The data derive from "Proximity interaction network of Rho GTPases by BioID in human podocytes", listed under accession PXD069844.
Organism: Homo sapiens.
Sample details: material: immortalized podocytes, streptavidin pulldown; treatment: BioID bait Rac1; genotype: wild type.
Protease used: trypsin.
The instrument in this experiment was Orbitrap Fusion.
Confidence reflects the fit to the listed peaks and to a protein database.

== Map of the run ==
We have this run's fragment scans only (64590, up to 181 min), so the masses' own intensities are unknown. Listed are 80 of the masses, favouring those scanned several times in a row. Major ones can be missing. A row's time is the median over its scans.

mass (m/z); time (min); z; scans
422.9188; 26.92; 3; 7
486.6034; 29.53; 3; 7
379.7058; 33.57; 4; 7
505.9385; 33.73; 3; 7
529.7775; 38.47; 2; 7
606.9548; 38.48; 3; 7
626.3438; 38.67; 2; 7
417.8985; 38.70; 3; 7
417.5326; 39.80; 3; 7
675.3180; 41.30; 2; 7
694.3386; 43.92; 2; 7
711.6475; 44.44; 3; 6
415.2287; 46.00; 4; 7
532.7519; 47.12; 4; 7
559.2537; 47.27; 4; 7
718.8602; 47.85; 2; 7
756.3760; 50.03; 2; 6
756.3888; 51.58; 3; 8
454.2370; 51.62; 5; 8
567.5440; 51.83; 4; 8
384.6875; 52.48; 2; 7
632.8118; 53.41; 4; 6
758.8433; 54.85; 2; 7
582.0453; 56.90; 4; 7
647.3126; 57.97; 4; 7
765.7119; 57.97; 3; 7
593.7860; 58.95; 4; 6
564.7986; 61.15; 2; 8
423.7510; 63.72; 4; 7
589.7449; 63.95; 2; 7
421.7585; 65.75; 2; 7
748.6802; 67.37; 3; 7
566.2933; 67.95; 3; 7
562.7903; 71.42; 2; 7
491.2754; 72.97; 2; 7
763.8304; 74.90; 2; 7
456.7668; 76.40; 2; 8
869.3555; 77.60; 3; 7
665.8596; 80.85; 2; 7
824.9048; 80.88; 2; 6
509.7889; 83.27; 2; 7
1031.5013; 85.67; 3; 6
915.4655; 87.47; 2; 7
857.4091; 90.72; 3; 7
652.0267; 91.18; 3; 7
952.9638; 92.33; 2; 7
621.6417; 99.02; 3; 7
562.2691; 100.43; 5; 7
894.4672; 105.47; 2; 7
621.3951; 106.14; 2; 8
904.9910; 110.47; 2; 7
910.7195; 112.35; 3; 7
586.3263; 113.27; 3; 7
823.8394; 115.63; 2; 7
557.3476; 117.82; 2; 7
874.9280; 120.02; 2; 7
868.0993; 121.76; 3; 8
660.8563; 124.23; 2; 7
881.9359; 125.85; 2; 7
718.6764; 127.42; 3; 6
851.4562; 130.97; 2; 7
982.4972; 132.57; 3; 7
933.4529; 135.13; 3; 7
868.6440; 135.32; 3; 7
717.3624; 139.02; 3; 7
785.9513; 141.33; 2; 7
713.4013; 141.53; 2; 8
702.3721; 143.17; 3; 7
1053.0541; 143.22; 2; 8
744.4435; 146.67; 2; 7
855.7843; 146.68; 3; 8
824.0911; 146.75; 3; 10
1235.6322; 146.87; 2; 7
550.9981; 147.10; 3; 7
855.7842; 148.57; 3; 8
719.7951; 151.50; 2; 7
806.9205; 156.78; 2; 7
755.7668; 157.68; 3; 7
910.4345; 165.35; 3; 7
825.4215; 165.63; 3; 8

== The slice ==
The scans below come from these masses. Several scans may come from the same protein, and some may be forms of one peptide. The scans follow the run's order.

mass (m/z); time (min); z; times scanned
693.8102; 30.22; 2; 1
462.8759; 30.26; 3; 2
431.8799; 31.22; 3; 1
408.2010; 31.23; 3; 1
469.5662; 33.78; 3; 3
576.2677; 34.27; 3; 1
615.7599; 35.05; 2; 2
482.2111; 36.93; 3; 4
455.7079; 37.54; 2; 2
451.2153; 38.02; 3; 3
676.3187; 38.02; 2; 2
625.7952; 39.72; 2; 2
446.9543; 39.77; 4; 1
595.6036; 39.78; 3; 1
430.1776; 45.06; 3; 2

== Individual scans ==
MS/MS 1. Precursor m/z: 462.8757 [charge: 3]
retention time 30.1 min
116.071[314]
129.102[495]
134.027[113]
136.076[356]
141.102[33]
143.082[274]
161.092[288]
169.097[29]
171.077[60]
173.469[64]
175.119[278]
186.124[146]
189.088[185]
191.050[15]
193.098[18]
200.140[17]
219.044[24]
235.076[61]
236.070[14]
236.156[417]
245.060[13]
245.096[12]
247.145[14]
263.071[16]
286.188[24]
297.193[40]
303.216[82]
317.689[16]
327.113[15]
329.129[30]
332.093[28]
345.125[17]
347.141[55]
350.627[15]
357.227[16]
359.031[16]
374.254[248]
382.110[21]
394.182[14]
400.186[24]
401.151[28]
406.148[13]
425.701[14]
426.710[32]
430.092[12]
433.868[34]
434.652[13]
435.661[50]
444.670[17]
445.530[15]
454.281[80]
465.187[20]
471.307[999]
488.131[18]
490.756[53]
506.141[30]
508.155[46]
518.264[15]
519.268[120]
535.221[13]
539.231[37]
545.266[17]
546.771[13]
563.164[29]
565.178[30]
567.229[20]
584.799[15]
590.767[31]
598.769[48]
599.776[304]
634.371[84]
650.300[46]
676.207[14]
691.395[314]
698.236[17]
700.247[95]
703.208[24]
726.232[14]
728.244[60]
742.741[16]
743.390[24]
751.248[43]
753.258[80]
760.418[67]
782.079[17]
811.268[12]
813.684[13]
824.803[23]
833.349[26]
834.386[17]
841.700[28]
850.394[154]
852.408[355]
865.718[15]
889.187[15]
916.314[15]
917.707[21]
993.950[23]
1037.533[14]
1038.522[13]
Likeliest peptide: STC(cm)GKC(cm)GYPAKR - very high
Assignments: 136.076 (imm(Y)), 141.102 (PA-CO internal), 161.092 (a2), 169.097 (PA internal), 171.077 (b2-H2O), 175.119 (y1), 186.124 (GK internal), 189.088 (b2), 191.050 (C(cm)G-CO internal), 200.140 (AK internal), 219.044 (C(cm)G internal), 235.076 (TC(cm)-CO internal), 236.156 (y4^2), 245.060 (TC(cm)-H2O internal), 263.071 (TC(cm) internal), 286.188 (y2-NH3), 297.193 (PAK internal), 303.216 (y2), 317.689 (y5^2), 332.093 (b3-H2O), 347.141 (C(cm)GK internal), 357.227 (y3-NH3), 374.254 (y3), 382.110 (C(cm)GY internal), 400.186 (y10^3), 426.710 (y7^2), 433.868 (y11^3), 454.281 (y4-NH3), 471.307 (y4), 490.756 (y8^2), 508.155 (C(cm)GKC(cm) internal), 519.268 (y9^2), 535.221 (b5), 599.776 (y10^2), 634.371 (y5), 650.300 (y11^2), 691.395 (y6), 753.258 (b7), 852.408 (y7), 916.314 (b8), 1037.533 (y9)

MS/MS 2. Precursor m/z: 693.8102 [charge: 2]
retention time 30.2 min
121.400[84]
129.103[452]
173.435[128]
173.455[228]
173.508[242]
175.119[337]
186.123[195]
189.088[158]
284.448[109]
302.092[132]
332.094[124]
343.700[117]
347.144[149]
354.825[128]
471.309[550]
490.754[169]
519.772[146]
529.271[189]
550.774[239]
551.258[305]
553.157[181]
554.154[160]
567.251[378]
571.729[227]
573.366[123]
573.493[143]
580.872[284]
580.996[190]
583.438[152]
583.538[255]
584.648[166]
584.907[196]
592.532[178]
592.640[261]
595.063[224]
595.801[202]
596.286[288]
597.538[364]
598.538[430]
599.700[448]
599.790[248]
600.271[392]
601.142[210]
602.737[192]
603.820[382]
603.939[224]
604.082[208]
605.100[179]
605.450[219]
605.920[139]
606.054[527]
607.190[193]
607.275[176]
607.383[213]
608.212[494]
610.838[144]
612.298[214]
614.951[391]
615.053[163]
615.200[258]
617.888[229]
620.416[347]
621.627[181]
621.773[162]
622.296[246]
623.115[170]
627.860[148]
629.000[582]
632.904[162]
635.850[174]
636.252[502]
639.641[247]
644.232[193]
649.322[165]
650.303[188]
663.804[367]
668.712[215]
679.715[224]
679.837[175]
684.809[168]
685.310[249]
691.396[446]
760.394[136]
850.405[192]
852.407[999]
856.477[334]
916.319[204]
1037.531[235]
Same neutral mass as scan 1, in a different charge state and at about the same time. The peaks in common include that scan's b8, y1, y4, y6, y7, y8^2, y9 and y11^2.
Likeliest peptide: STC(cm)GKC(cm)GYPAKR - very high
Assignments: 175.119 (y1), 189.088 (b2), 332.094 (b3-H2O), 471.309 (y4), 490.754 (y8^2), 650.303 (y11^2), 684.809 (precursor-H2O^2), 685.310 (precursor-NH3^2), 691.396 (y6), 852.407 (y7), 916.319 (b8), 1037.531 (y9)

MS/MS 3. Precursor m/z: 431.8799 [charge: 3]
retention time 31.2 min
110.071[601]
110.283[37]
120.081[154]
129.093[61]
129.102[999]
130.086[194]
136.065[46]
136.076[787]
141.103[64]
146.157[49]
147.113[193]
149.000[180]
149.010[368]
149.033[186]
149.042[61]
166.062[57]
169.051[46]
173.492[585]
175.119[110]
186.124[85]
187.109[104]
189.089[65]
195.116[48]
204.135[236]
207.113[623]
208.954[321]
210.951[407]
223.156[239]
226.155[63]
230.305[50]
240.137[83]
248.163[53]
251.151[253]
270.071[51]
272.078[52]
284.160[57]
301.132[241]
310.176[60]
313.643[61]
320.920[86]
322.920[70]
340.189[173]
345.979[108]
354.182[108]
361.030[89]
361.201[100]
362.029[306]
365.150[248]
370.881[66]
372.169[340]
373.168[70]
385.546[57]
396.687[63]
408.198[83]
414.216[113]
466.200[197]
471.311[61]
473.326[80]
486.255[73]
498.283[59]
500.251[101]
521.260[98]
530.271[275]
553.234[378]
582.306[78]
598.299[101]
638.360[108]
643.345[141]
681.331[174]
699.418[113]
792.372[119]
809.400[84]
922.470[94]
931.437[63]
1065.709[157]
Likeliest peptide: AYHLQKSTC(cm)GK - very high
Assignments: 110.071 (imm(H)), 129.102 (y1-H2O), 130.086 (y1-NH3), 136.076 (imm(Y)), 147.113 (y1), 186.124 (y2-H2O), 187.109 (y2-NH3), 204.135 (y2), 207.113 (a2), 365.150 (y3), 372.169 (b3), 396.687 (y7-NH3^2), 414.216 (YHL internal), 466.200 (y4), 521.260 (y9-H2O^2), 530.271 (y9^2), 553.234 (y5), 681.331 (y6), 792.372 (y7-NH3), 809.400 (y7), 922.470 (y8)

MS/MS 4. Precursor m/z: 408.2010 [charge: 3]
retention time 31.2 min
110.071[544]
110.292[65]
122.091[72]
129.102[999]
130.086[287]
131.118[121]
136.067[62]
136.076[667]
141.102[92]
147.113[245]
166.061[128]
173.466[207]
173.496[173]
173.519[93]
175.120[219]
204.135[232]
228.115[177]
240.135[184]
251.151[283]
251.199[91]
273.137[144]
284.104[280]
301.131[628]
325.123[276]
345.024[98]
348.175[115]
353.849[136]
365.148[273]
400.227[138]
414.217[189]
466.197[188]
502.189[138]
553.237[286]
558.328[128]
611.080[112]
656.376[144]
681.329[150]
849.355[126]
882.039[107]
Against scan 3, this peptide measures about 71.04 Da lighter. The peaks in common include scan 3's y1, y2, y3, y4, y5 and y6. Moved by the same mass: that scan's b3 to 301.131 (b2 here).
Likeliest peptide: YHLQKSTC(cm)GK - very high
Assignments: 110.071 (imm(H)), 129.102 (y1-H2O), 130.086 (y1-NH3), 136.076 (imm(Y)), 147.113 (y1), 204.135 (y2), 251.151 (HL internal), 273.137 (a2), 301.131 (b2), 353.849 (y9^3), 365.148 (y3), 414.217 (b3), 466.197 (y4), 553.237 (y5), 681.329 (y6)

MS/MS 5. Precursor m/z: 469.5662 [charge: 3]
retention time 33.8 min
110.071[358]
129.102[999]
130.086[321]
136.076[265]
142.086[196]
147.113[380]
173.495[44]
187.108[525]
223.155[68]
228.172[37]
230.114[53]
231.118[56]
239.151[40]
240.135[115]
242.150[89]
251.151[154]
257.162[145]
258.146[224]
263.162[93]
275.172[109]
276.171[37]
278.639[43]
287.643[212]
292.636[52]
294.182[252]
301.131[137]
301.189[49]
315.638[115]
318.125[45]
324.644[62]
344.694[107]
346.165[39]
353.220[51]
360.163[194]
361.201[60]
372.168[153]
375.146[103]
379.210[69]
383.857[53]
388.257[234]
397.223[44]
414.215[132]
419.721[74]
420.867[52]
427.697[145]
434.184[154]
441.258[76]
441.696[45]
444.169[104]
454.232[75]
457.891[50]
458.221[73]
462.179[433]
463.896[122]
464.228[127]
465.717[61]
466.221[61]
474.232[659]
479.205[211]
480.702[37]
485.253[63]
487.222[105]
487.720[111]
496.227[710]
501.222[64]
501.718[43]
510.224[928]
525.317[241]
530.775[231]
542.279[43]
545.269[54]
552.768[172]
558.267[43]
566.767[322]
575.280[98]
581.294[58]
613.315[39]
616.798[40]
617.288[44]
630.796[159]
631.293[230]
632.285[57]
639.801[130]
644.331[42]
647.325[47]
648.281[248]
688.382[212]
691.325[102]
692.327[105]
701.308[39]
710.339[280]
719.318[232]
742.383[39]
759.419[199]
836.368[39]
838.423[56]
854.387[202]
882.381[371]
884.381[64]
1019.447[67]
Likeliest peptide: RC(cm)GSK(cm)AYHLQK - moderate
Assignments: 110.071 (imm(H)), 129.102 (y1-H2O), 130.086 (y1-NH3), 136.076 (imm(Y)), 147.113 (y1), 223.155 (HL-CO internal), 242.150 (LQ internal), 251.151 (HL internal), 257.162 (y2-H2O), 258.146 (y2-NH3), 263.162 (y4^2), 275.172 (y2), 301.131 (YH internal), 315.638 (b5-H2O^2), 318.125 (b2), 324.644 (b5^2), 344.694 (y5^2), 360.163 (b6^2), 372.168 (AYH internal), 375.146 (b3), 379.210 (HLQ internal), 388.257 (y3), 414.215 (YHL internal), 434.184 (a4), 441.696 (b7^2), 444.169 (b4-H2O), 462.179 (b4), 463.896 (precursor-NH3^3), 464.228 (precursor-NH3^3 13C), 485.253 (AYHL internal), 501.222 (b8-H2O^2), 510.224 (b8^2), 525.317 (y4), 542.279 (YHLQ internal), 558.267 (K(cm)AYH internal), 566.767 (b9^2), 616.798 (y10-H2O^2), 617.288 (y10-NH3^2), 630.796 (b10^2), 631.293 (b10^2 13C), 648.281 (b5), 688.382 (y5), 691.325 (a6), 701.308 (b6-H2O), 719.318 (b6), 759.419 (y6), 854.387 (a7), 882.381 (b7), 1019.447 (b8)

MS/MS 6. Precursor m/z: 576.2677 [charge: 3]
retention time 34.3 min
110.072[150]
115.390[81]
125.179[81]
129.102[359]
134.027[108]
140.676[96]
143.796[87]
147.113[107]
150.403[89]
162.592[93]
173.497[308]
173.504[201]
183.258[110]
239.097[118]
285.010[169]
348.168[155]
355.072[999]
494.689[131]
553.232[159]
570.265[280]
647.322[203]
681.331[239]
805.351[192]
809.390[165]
Compared with scan 3, this peptide measures about 433.16 Da heavier. Recurring here: that scan's y1, y5, y6 and y7.
Likeliest peptide: C(cm)GSKAYHLQKSTC(cm)GK - high
Assignments: 110.072 (imm(H)), 129.102 (y1-H2O), 134.027 (a1), 147.113 (y1), 553.232 (y5), 570.265 (precursor-H2O^3), 647.322 (y11^2), 681.331 (y6), 809.390 (y7)

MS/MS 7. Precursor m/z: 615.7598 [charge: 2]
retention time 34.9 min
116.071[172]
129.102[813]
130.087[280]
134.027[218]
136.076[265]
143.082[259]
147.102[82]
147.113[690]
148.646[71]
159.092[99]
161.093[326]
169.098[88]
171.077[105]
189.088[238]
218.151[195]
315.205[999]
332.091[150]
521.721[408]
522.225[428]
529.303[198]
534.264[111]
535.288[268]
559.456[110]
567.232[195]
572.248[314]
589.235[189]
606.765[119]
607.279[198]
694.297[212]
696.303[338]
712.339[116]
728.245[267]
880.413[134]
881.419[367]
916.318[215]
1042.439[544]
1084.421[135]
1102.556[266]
Compared with scan 1, this peptide measures about 156.10 Da lighter. The peaks in common include that scan's b2 and b8. Shifted by that mass: that scan's y2 to 147.113 (y1 here), y3 to 218.151 (y2 here), y4 to 315.205 (y3 here), y6 to 535.288 (y5 here), y7 to 696.303 (y6 here).
Likeliest peptide: STC(cm)GKC(cm)GYPAK - very high
Assignments: 129.102 (y1-H2O), 130.087 (y1-NH3), 136.076 (imm(Y)), 147.113 (y1), 161.093 (a2), 169.098 (PA internal), 171.077 (b2-H2O), 189.088 (b2), 218.151 (y2), 315.205 (y3), 332.091 (b3-H2O), 521.721 (y9^2), 522.225 (y9^2 13C), 535.288 (y5), 572.248 (y10^2), 606.765 (precursor-H2O^2), 696.303 (y6), 881.419 (y8), 916.318 (b8), 1042.439 (y9), 1084.421 (b10)

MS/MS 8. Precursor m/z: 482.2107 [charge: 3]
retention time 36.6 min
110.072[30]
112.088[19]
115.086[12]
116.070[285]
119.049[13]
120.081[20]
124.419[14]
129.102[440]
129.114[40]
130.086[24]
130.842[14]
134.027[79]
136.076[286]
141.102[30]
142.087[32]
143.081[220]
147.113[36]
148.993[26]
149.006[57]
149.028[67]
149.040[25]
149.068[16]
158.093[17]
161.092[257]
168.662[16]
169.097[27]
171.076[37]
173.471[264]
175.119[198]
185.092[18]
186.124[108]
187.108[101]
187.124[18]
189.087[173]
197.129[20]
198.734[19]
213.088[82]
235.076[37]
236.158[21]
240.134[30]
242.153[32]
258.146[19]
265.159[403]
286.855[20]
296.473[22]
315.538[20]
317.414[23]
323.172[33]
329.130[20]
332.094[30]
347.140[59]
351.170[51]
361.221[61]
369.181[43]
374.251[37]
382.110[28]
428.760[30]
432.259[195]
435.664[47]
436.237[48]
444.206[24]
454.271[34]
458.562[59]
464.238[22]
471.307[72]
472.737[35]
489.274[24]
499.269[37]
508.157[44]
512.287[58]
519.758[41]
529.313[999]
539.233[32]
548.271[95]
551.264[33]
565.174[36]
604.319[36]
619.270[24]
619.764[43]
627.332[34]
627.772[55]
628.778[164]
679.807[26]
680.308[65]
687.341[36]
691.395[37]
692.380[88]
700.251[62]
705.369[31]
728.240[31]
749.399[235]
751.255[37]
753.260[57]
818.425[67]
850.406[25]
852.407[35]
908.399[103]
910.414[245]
Compared with scan 2, this peptide measures about 58.00 Da heavier. The peaks in common include that scan's b2 and y1. Moved by the same mass, divided by the ion's charge: that scan's y4 to 529.313, y6 to 749.399, y7 to 910.414, y8^2 to 519.758.
Likeliest peptide: STC(cm)GKC(cm)GYPAK(cm)R - moderate
Assignments: 112.088 (imm(R-NH3)), 129.114 (imm(R)), 136.076 (imm(Y)), 141.102 (PA-CO internal), 158.093 (y1-NH3), 161.092 (a2), 169.097 (PA internal), 171.076 (b2-H2O), 175.119 (y1), 186.124 (GK internal), 189.087 (b2), 258.146 (AK(cm) internal), 265.159 (y4^2), 332.094 (b3-H2O), 347.140 (C(cm)GK internal), 361.221 (y2), 382.110 (C(cm)GY internal), 432.259 (y3), 508.157 (C(cm)GKC(cm) internal), 512.287 (y4-NH3), 519.758 (y8^2), 529.313 (y4), 548.271 (y9^2), 628.778 (y10^2), 692.380 (y5), 749.399 (y6), 753.260 (b7), 910.414 (y7)

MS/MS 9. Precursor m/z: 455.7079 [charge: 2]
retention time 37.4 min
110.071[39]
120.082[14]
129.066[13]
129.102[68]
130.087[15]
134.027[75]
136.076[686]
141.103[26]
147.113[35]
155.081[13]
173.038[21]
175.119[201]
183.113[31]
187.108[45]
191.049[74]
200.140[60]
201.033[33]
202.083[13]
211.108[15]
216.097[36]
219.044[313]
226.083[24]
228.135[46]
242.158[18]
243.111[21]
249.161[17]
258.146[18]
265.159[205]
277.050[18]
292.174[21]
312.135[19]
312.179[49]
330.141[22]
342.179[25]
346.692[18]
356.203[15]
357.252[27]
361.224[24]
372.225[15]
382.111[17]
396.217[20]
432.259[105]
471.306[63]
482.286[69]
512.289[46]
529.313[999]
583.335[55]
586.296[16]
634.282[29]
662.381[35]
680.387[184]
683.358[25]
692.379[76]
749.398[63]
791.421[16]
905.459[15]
Likeliest peptide: C(cm)GYPAK(cm)R - moderate
Assignments: 134.027 (a1), 136.076 (imm(Y)), 175.119 (y1), 191.049 (a2), 201.033 (b2-H2O), 219.044 (b2), 258.146 (AK(cm) internal), 265.159 (y4^2), 346.692 (y5^2), 361.224 (y2), 382.111 (b3), 432.259 (y3), 512.289 (y4-NH3), 529.313 (y4), 692.379 (y5), 749.398 (y6)

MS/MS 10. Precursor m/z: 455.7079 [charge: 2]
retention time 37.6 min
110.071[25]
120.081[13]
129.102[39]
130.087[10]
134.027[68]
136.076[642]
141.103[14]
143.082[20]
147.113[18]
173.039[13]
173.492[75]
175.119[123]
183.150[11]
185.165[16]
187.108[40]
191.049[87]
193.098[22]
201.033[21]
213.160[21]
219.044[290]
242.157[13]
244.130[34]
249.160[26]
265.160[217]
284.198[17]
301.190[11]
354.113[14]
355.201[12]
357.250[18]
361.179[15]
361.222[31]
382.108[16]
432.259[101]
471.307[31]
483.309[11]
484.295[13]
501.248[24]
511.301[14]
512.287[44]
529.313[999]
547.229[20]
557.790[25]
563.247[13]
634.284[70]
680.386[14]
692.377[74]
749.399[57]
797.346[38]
Likeliest peptide: C(cm)GYPAK(cm)R - moderate
Assignments: 134.027 (a1), 136.076 (imm(Y)), 175.119 (y1), 191.049 (a2), 201.033 (b2-H2O), 219.044 (b2), 265.160 (y4^2), 354.113 (a3), 355.201 (PAK(cm) internal), 361.222 (y2), 382.108 (b3), 432.259 (y3), 511.301 (y4-H2O), 512.287 (y4-NH3), 529.313 (y4), 692.377 (y5), 749.399 (y6)

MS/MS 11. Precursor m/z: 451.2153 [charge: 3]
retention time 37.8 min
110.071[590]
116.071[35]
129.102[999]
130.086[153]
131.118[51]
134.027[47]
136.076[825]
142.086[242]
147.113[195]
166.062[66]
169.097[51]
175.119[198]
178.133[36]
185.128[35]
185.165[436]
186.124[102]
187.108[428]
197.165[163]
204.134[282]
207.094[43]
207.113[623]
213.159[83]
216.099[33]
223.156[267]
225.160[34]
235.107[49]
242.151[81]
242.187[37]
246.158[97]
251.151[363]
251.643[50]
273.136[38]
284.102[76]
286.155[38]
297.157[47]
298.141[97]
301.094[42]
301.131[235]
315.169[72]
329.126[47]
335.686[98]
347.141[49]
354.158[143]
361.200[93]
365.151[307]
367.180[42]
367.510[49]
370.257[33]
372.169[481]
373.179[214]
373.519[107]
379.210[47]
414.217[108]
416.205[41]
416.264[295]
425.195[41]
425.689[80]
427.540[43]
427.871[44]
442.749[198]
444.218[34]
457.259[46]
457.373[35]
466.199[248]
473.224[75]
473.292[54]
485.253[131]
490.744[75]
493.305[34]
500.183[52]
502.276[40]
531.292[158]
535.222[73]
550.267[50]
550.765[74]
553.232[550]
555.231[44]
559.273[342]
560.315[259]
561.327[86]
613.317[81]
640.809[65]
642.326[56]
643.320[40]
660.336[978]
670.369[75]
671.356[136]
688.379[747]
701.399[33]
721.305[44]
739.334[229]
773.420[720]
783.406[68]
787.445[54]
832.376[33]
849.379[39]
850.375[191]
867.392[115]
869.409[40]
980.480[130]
Relative to scan 3, this peptide measures about 58.01 Da heavier. Recurring here: that scan's b3, y1, y2, y3, y4 and y5. Shifted by that mass, divided by the ion's charge: that scan's y6 to 739.334, y7 to 867.392, y8 to 980.480, y9^2 to 559.273.
Likeliest peptide: AYHLQK(cm)STC(cm)GK - moderate
Assignments: 110.071 (imm(H)), 129.102 (y1-H2O), 130.086 (y1-NH3), 136.076 (imm(Y)), 147.113 (y1), 186.124 (y2-H2O), 187.108 (y2-NH3), 204.134 (y2), 207.113 (a2), 223.156 (HL-CO internal), 235.107 (b2), 242.151 (LQ internal), 251.151 (HL internal), 273.136 (YH-CO internal), 301.131 (YH internal), 315.169 (QK(cm) internal), 347.141 (y3-H2O), 354.158 (b3-H2O), 365.151 (y3), 372.169 (b3), 379.210 (HLQ internal), 414.217 (YHL internal), 425.195 (y7-H2O^2), 425.689 (y7-NH3^2), 427.540 (y10^3), 427.871 (y10^3 13C), 457.259 (a4), 466.199 (y4), 485.253 (b4), 490.744 (y8^2), 535.222 (y5-H2O), 550.267 (y9-H2O^2), 550.765 (y9-NH3^2), 553.232 (y5), 559.273 (y9^2), 613.317 (b5), 640.809 (y10^2), 739.334 (y6), 849.379 (y7-H2O), 850.375 (y7-NH3), 867.392 (y7), 869.409 (b7-NH3), 980.480 (y8)

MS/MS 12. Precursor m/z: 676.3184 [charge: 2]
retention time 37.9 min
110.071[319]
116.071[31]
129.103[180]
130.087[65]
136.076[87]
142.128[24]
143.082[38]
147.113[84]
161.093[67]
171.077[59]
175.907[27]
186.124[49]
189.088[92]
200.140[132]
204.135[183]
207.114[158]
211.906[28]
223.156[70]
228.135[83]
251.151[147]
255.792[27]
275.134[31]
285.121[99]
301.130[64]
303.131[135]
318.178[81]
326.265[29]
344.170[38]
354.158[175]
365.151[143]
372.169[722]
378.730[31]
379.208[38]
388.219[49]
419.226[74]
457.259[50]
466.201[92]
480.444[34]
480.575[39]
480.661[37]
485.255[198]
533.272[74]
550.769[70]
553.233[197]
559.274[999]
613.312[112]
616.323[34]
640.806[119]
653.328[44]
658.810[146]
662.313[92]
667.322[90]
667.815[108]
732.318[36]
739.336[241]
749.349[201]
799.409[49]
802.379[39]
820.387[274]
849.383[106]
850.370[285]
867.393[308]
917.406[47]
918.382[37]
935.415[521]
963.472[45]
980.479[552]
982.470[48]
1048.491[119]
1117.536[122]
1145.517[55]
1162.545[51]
Relative to scan 3, the neutral mass is about 58.00 Da heavier. Shared peaks include that scan's b3, y1, y2, y3, y4 and y5. Shifted by that mass, divided by the ion's charge: scan 3's y6 to 739.336, y7 to 867.393, y8 to 980.479, y9^2 to 559.274.
Likeliest peptide: AYHLQK(cm)STC(cm)GK - moderate
Assignments: 110.071 (imm(H)), 129.103 (y1-H2O), 130.087 (y1-NH3), 136.076 (imm(Y)), 147.113 (y1), 161.093 (ST-CO internal), 171.077 (ST-H2O internal), 186.124 (y2-H2O), 189.088 (ST internal), 204.135 (y2), 207.114 (a2), 223.156 (HL-CO internal), 251.151 (HL internal), 301.130 (YH internal), 344.170 (a3), 354.158 (b3-H2O), 365.151 (y3), 372.169 (b3), 379.208 (HLQ internal), 457.259 (a4), 466.201 (y4), 485.255 (b4), 553.233 (y5), 559.274 (y9^2), 613.312 (b5), 640.806 (y10^2), 667.322 (precursor-H2O^2), 667.815 (precursor-NH3^2), 739.336 (y6), 799.409 (b6), 849.383 (y7-H2O), 850.370 (y7-NH3), 867.393 (y7), 980.479 (y8), 1117.536 (y9)

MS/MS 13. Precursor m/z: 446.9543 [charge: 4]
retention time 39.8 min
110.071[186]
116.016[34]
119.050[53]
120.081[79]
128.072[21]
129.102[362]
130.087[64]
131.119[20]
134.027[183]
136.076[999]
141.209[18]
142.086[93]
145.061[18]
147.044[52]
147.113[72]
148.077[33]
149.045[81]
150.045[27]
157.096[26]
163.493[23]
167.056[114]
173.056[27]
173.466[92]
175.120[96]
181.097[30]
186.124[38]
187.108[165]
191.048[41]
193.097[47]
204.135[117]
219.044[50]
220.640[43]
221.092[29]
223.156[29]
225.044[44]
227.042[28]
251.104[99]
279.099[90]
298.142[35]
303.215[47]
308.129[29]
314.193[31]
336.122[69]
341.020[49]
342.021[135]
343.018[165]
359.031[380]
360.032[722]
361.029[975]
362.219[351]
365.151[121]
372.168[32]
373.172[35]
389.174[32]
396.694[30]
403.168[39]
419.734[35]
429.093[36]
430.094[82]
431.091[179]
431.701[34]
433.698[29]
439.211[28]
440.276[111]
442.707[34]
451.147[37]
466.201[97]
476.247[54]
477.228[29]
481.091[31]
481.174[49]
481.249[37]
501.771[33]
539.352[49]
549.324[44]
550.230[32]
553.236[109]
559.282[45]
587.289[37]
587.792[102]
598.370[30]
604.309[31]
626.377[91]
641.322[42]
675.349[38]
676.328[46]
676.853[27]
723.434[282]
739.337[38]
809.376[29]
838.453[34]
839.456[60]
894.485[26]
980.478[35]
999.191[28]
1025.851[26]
Compared with scan 6, the neutral mass is about 58.01 Da heavier. The peaks in common include scan 6's y1 and y5. Shifted by that mass, divided by the ion's charge: that scan's y6 to 739.337, y11^2 to 676.328.
Likeliest peptide: C(cm)GSKAYHLQK(cm)STC(cm)GK - moderate
Assignments: 110.071 (imm(H)), 129.102 (y1-H2O), 130.087 (y1-NH3), 134.027 (a1), 136.076 (imm(Y)), 147.113 (y1), 186.124 (y2-H2O), 187.108 (y2-NH3), 191.048 (a2), 204.135 (y2), 219.044 (b2), 365.151 (y3), 372.168 (AYH internal), 403.168 (b7^2), 442.707 (precursor-NH3^4), 466.201 (y4), 553.236 (y5), 559.282 (y9^2), 676.328 (y11^2), 739.337 (y6), 980.478 (y8)

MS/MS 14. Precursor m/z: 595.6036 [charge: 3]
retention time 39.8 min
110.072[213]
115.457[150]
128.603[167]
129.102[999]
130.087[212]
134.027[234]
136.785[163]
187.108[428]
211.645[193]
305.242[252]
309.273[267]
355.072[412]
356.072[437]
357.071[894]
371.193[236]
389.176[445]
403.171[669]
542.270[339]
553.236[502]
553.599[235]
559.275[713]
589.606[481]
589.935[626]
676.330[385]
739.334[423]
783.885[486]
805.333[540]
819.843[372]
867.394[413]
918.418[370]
Relative to scan 6, the neutral mass is about 58.01 Da heavier. Shared peaks include scan 6's y5. Moved by the same mass, divided by the ion's charge: that scan's y6 to 739.334, y7 to 867.394, y11^2 to 676.330.
Likeliest peptide: C(cm)GSKAYHLQK(cm)STC(cm)GK - moderate
Assignments: 110.072 (imm(H)), 129.102 (y1-H2O), 130.087 (y1-NH3), 134.027 (a1), 187.108 (y2-NH3), 403.171 (b7^2), 553.236 (y5), 559.275 (y9^2), 589.606 (precursor-H2O^3), 589.935 (precursor-NH3^3), 676.330 (y11^2), 739.334 (y6), 783.885 (y13^2), 805.333 (b7), 819.843 (b14^2), 867.394 (y7), 918.418 (b8)

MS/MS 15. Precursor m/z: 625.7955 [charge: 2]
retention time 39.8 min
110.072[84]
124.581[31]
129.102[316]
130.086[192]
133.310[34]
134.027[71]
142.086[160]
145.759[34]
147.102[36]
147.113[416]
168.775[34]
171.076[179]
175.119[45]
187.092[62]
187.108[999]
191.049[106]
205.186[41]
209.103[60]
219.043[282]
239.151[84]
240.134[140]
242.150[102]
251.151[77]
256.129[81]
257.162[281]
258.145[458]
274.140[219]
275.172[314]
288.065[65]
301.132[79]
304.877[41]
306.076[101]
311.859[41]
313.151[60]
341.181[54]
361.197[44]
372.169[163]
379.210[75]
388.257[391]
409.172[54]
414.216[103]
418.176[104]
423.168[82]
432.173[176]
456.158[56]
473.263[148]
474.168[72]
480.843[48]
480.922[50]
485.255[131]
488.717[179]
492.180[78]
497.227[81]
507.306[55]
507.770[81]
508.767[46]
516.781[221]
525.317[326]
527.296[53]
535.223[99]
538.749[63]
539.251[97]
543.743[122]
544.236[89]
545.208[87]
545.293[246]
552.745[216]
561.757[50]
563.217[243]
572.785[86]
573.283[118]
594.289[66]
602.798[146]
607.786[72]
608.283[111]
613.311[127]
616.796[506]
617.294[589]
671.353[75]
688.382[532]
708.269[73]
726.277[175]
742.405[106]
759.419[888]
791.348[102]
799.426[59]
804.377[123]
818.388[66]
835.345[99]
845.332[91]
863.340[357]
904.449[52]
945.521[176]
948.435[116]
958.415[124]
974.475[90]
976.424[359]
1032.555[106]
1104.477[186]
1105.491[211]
Likeliest peptide: C(cm)GSK(cm)AYHLQK - moderate
Assignments: 110.072 (imm(H)), 129.102 (y1-H2O), 130.086 (y1-NH3), 134.027 (a1), 147.113 (y1), 191.049 (a2), 219.043 (b2), 242.150 (LQ internal), 251.151 (HL internal), 256.129 (SK(cm)-H2O internal), 257.162 (y2-H2O), 258.145 (y2-NH3), 274.140 (SK(cm) internal), 275.172 (y2), 288.065 (b3-H2O), 301.132 (YH internal), 306.076 (b3), 372.169 (AYH internal), 379.210 (HLQ internal), 388.257 (y3), 414.216 (YHL internal), 423.168 (b7-H2O^2), 432.173 (b7^2), 473.263 (y7^2), 474.168 (b4-H2O), 485.255 (AYHL internal), 488.717 (b8^2), 492.180 (b4), 507.306 (y4-H2O), 507.770 (y8-H2O^2), 516.781 (y8^2), 525.317 (y4), 535.223 (a5), 543.743 (b9-H2O^2), 544.236 (b9-NH3^2), 545.208 (b5-H2O), 545.293 (y9^2), 552.745 (b9^2), 563.217 (b5), 616.796 (precursor-H2O^2), 617.294 (precursor-H2O^2 13C), 671.353 (y5-NH3), 688.382 (y5), 708.269 (b6-H2O), 726.277 (b6), 759.419 (y6), 835.345 (a7), 845.332 (b7-H2O), 863.340 (b7), 945.521 (y7), 948.435 (a8), 958.415 (b8-H2O), 976.424 (b8), 1032.555 (y8), 1104.477 (b9)

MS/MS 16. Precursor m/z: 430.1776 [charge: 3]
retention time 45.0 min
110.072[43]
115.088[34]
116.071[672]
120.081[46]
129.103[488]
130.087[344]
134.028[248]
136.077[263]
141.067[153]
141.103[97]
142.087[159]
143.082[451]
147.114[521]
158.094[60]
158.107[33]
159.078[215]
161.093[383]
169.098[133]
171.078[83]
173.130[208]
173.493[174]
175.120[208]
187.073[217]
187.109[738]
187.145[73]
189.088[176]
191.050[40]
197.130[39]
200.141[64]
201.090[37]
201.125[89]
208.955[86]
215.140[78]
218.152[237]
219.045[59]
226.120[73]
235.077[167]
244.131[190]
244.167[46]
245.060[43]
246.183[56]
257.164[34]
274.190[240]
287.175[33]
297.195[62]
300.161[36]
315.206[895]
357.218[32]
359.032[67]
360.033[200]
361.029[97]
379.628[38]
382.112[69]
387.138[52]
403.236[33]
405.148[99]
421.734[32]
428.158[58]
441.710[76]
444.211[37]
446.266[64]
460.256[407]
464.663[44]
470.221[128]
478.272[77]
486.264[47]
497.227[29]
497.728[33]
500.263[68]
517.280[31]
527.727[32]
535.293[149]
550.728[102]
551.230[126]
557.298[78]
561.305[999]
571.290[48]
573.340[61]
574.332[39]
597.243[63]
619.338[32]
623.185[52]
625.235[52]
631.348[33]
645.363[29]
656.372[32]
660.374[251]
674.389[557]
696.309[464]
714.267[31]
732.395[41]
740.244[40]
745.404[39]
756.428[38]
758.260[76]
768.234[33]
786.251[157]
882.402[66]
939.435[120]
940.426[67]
Relative to scan 7, the neutral mass is about 58.01 Da heavier. Recurring here: scan 7's b2, y1, y2, y3, y5 and y6. Shifted by that mass, divided by the ion's charge: scan 7's y8 to 939.435, y9^2 to 550.728.
Likeliest peptide: STC(cm)GK(cm)C(cm)GYPAK - moderate
Assignments: 129.103 (y1-H2O), 130.087 (y1-NH3), 136.077 (imm(Y)), 147.114 (y1), 158.107 (y3^2), 161.093 (a2), 171.078 (b2-H2O), 189.088 (b2), 200.141 (y2-H2O), 201.125 (y2-NH3), 218.152 (y2), 297.195 (y3-H2O), 315.206 (y3), 382.112 (C(cm)GY internal), 405.148 (C(cm)GK(cm) internal), 441.710 (y7^2), 460.256 (y4-H2O), 470.221 (y8^2), 478.272 (y4), 535.293 (y5), 550.728 (y9^2), 551.230 (y9^2 13C), 696.309 (y6), 882.402 (y7), 939.435 (y8)

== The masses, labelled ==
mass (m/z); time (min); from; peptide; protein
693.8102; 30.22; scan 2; STC(cm)GKC(cm)GYPAKR; RPL37
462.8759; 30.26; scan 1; STC(cm)GKC(cm)GYPAKR; RPL37
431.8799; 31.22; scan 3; AYHLQKSTC(cm)GK; RPL37
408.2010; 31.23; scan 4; YHLQKSTC(cm)GK; RPL37
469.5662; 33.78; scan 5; RC(cm)GSK(cm)AYHLQK (uncertain); RPL37, if the peptide is right
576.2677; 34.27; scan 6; C(cm)GSKAYHLQKSTC(cm)GK; RPL37
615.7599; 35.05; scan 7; STC(cm)GKC(cm)GYPAK; RPL37
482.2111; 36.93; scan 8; STC(cm)GKC(cm)GYPAK(cm)R (uncertain); RPL37, if the peptide is right
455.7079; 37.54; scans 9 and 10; C(cm)GYPAK(cm)R (uncertain); RPL37, if the peptide is right
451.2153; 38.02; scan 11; AYHLQK(cm)STC(cm)GK (uncertain); RPL37, if the peptide is right
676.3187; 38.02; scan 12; AYHLQK(cm)STC(cm)GK (uncertain); RPL37, if the peptide is right
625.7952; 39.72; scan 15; C(cm)GSK(cm)AYHLQK (uncertain); RPL37, if the peptide is right
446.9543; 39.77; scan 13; C(cm)GSKAYHLQK(cm)STC(cm)GK (uncertain); RPL37, if the peptide is right
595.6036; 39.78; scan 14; C(cm)GSKAYHLQK(cm)STC(cm)GK (uncertain); RPL37, if the peptide is right
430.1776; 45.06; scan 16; STC(cm)GK(cm)C(cm)GYPAK (uncertain); RPL37, if the peptide is right

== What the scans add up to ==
- Scans 1, 2, 3, 4, 6 and 7: 5 peptides of Large ribosomal subunit protein eL37 (RPL37, P61927). These scans cover residues 22-43 of its 97 residues. Scans 5, 8, 9, 10, 11, 12, 13, 14, 15 and 16 may belong here too.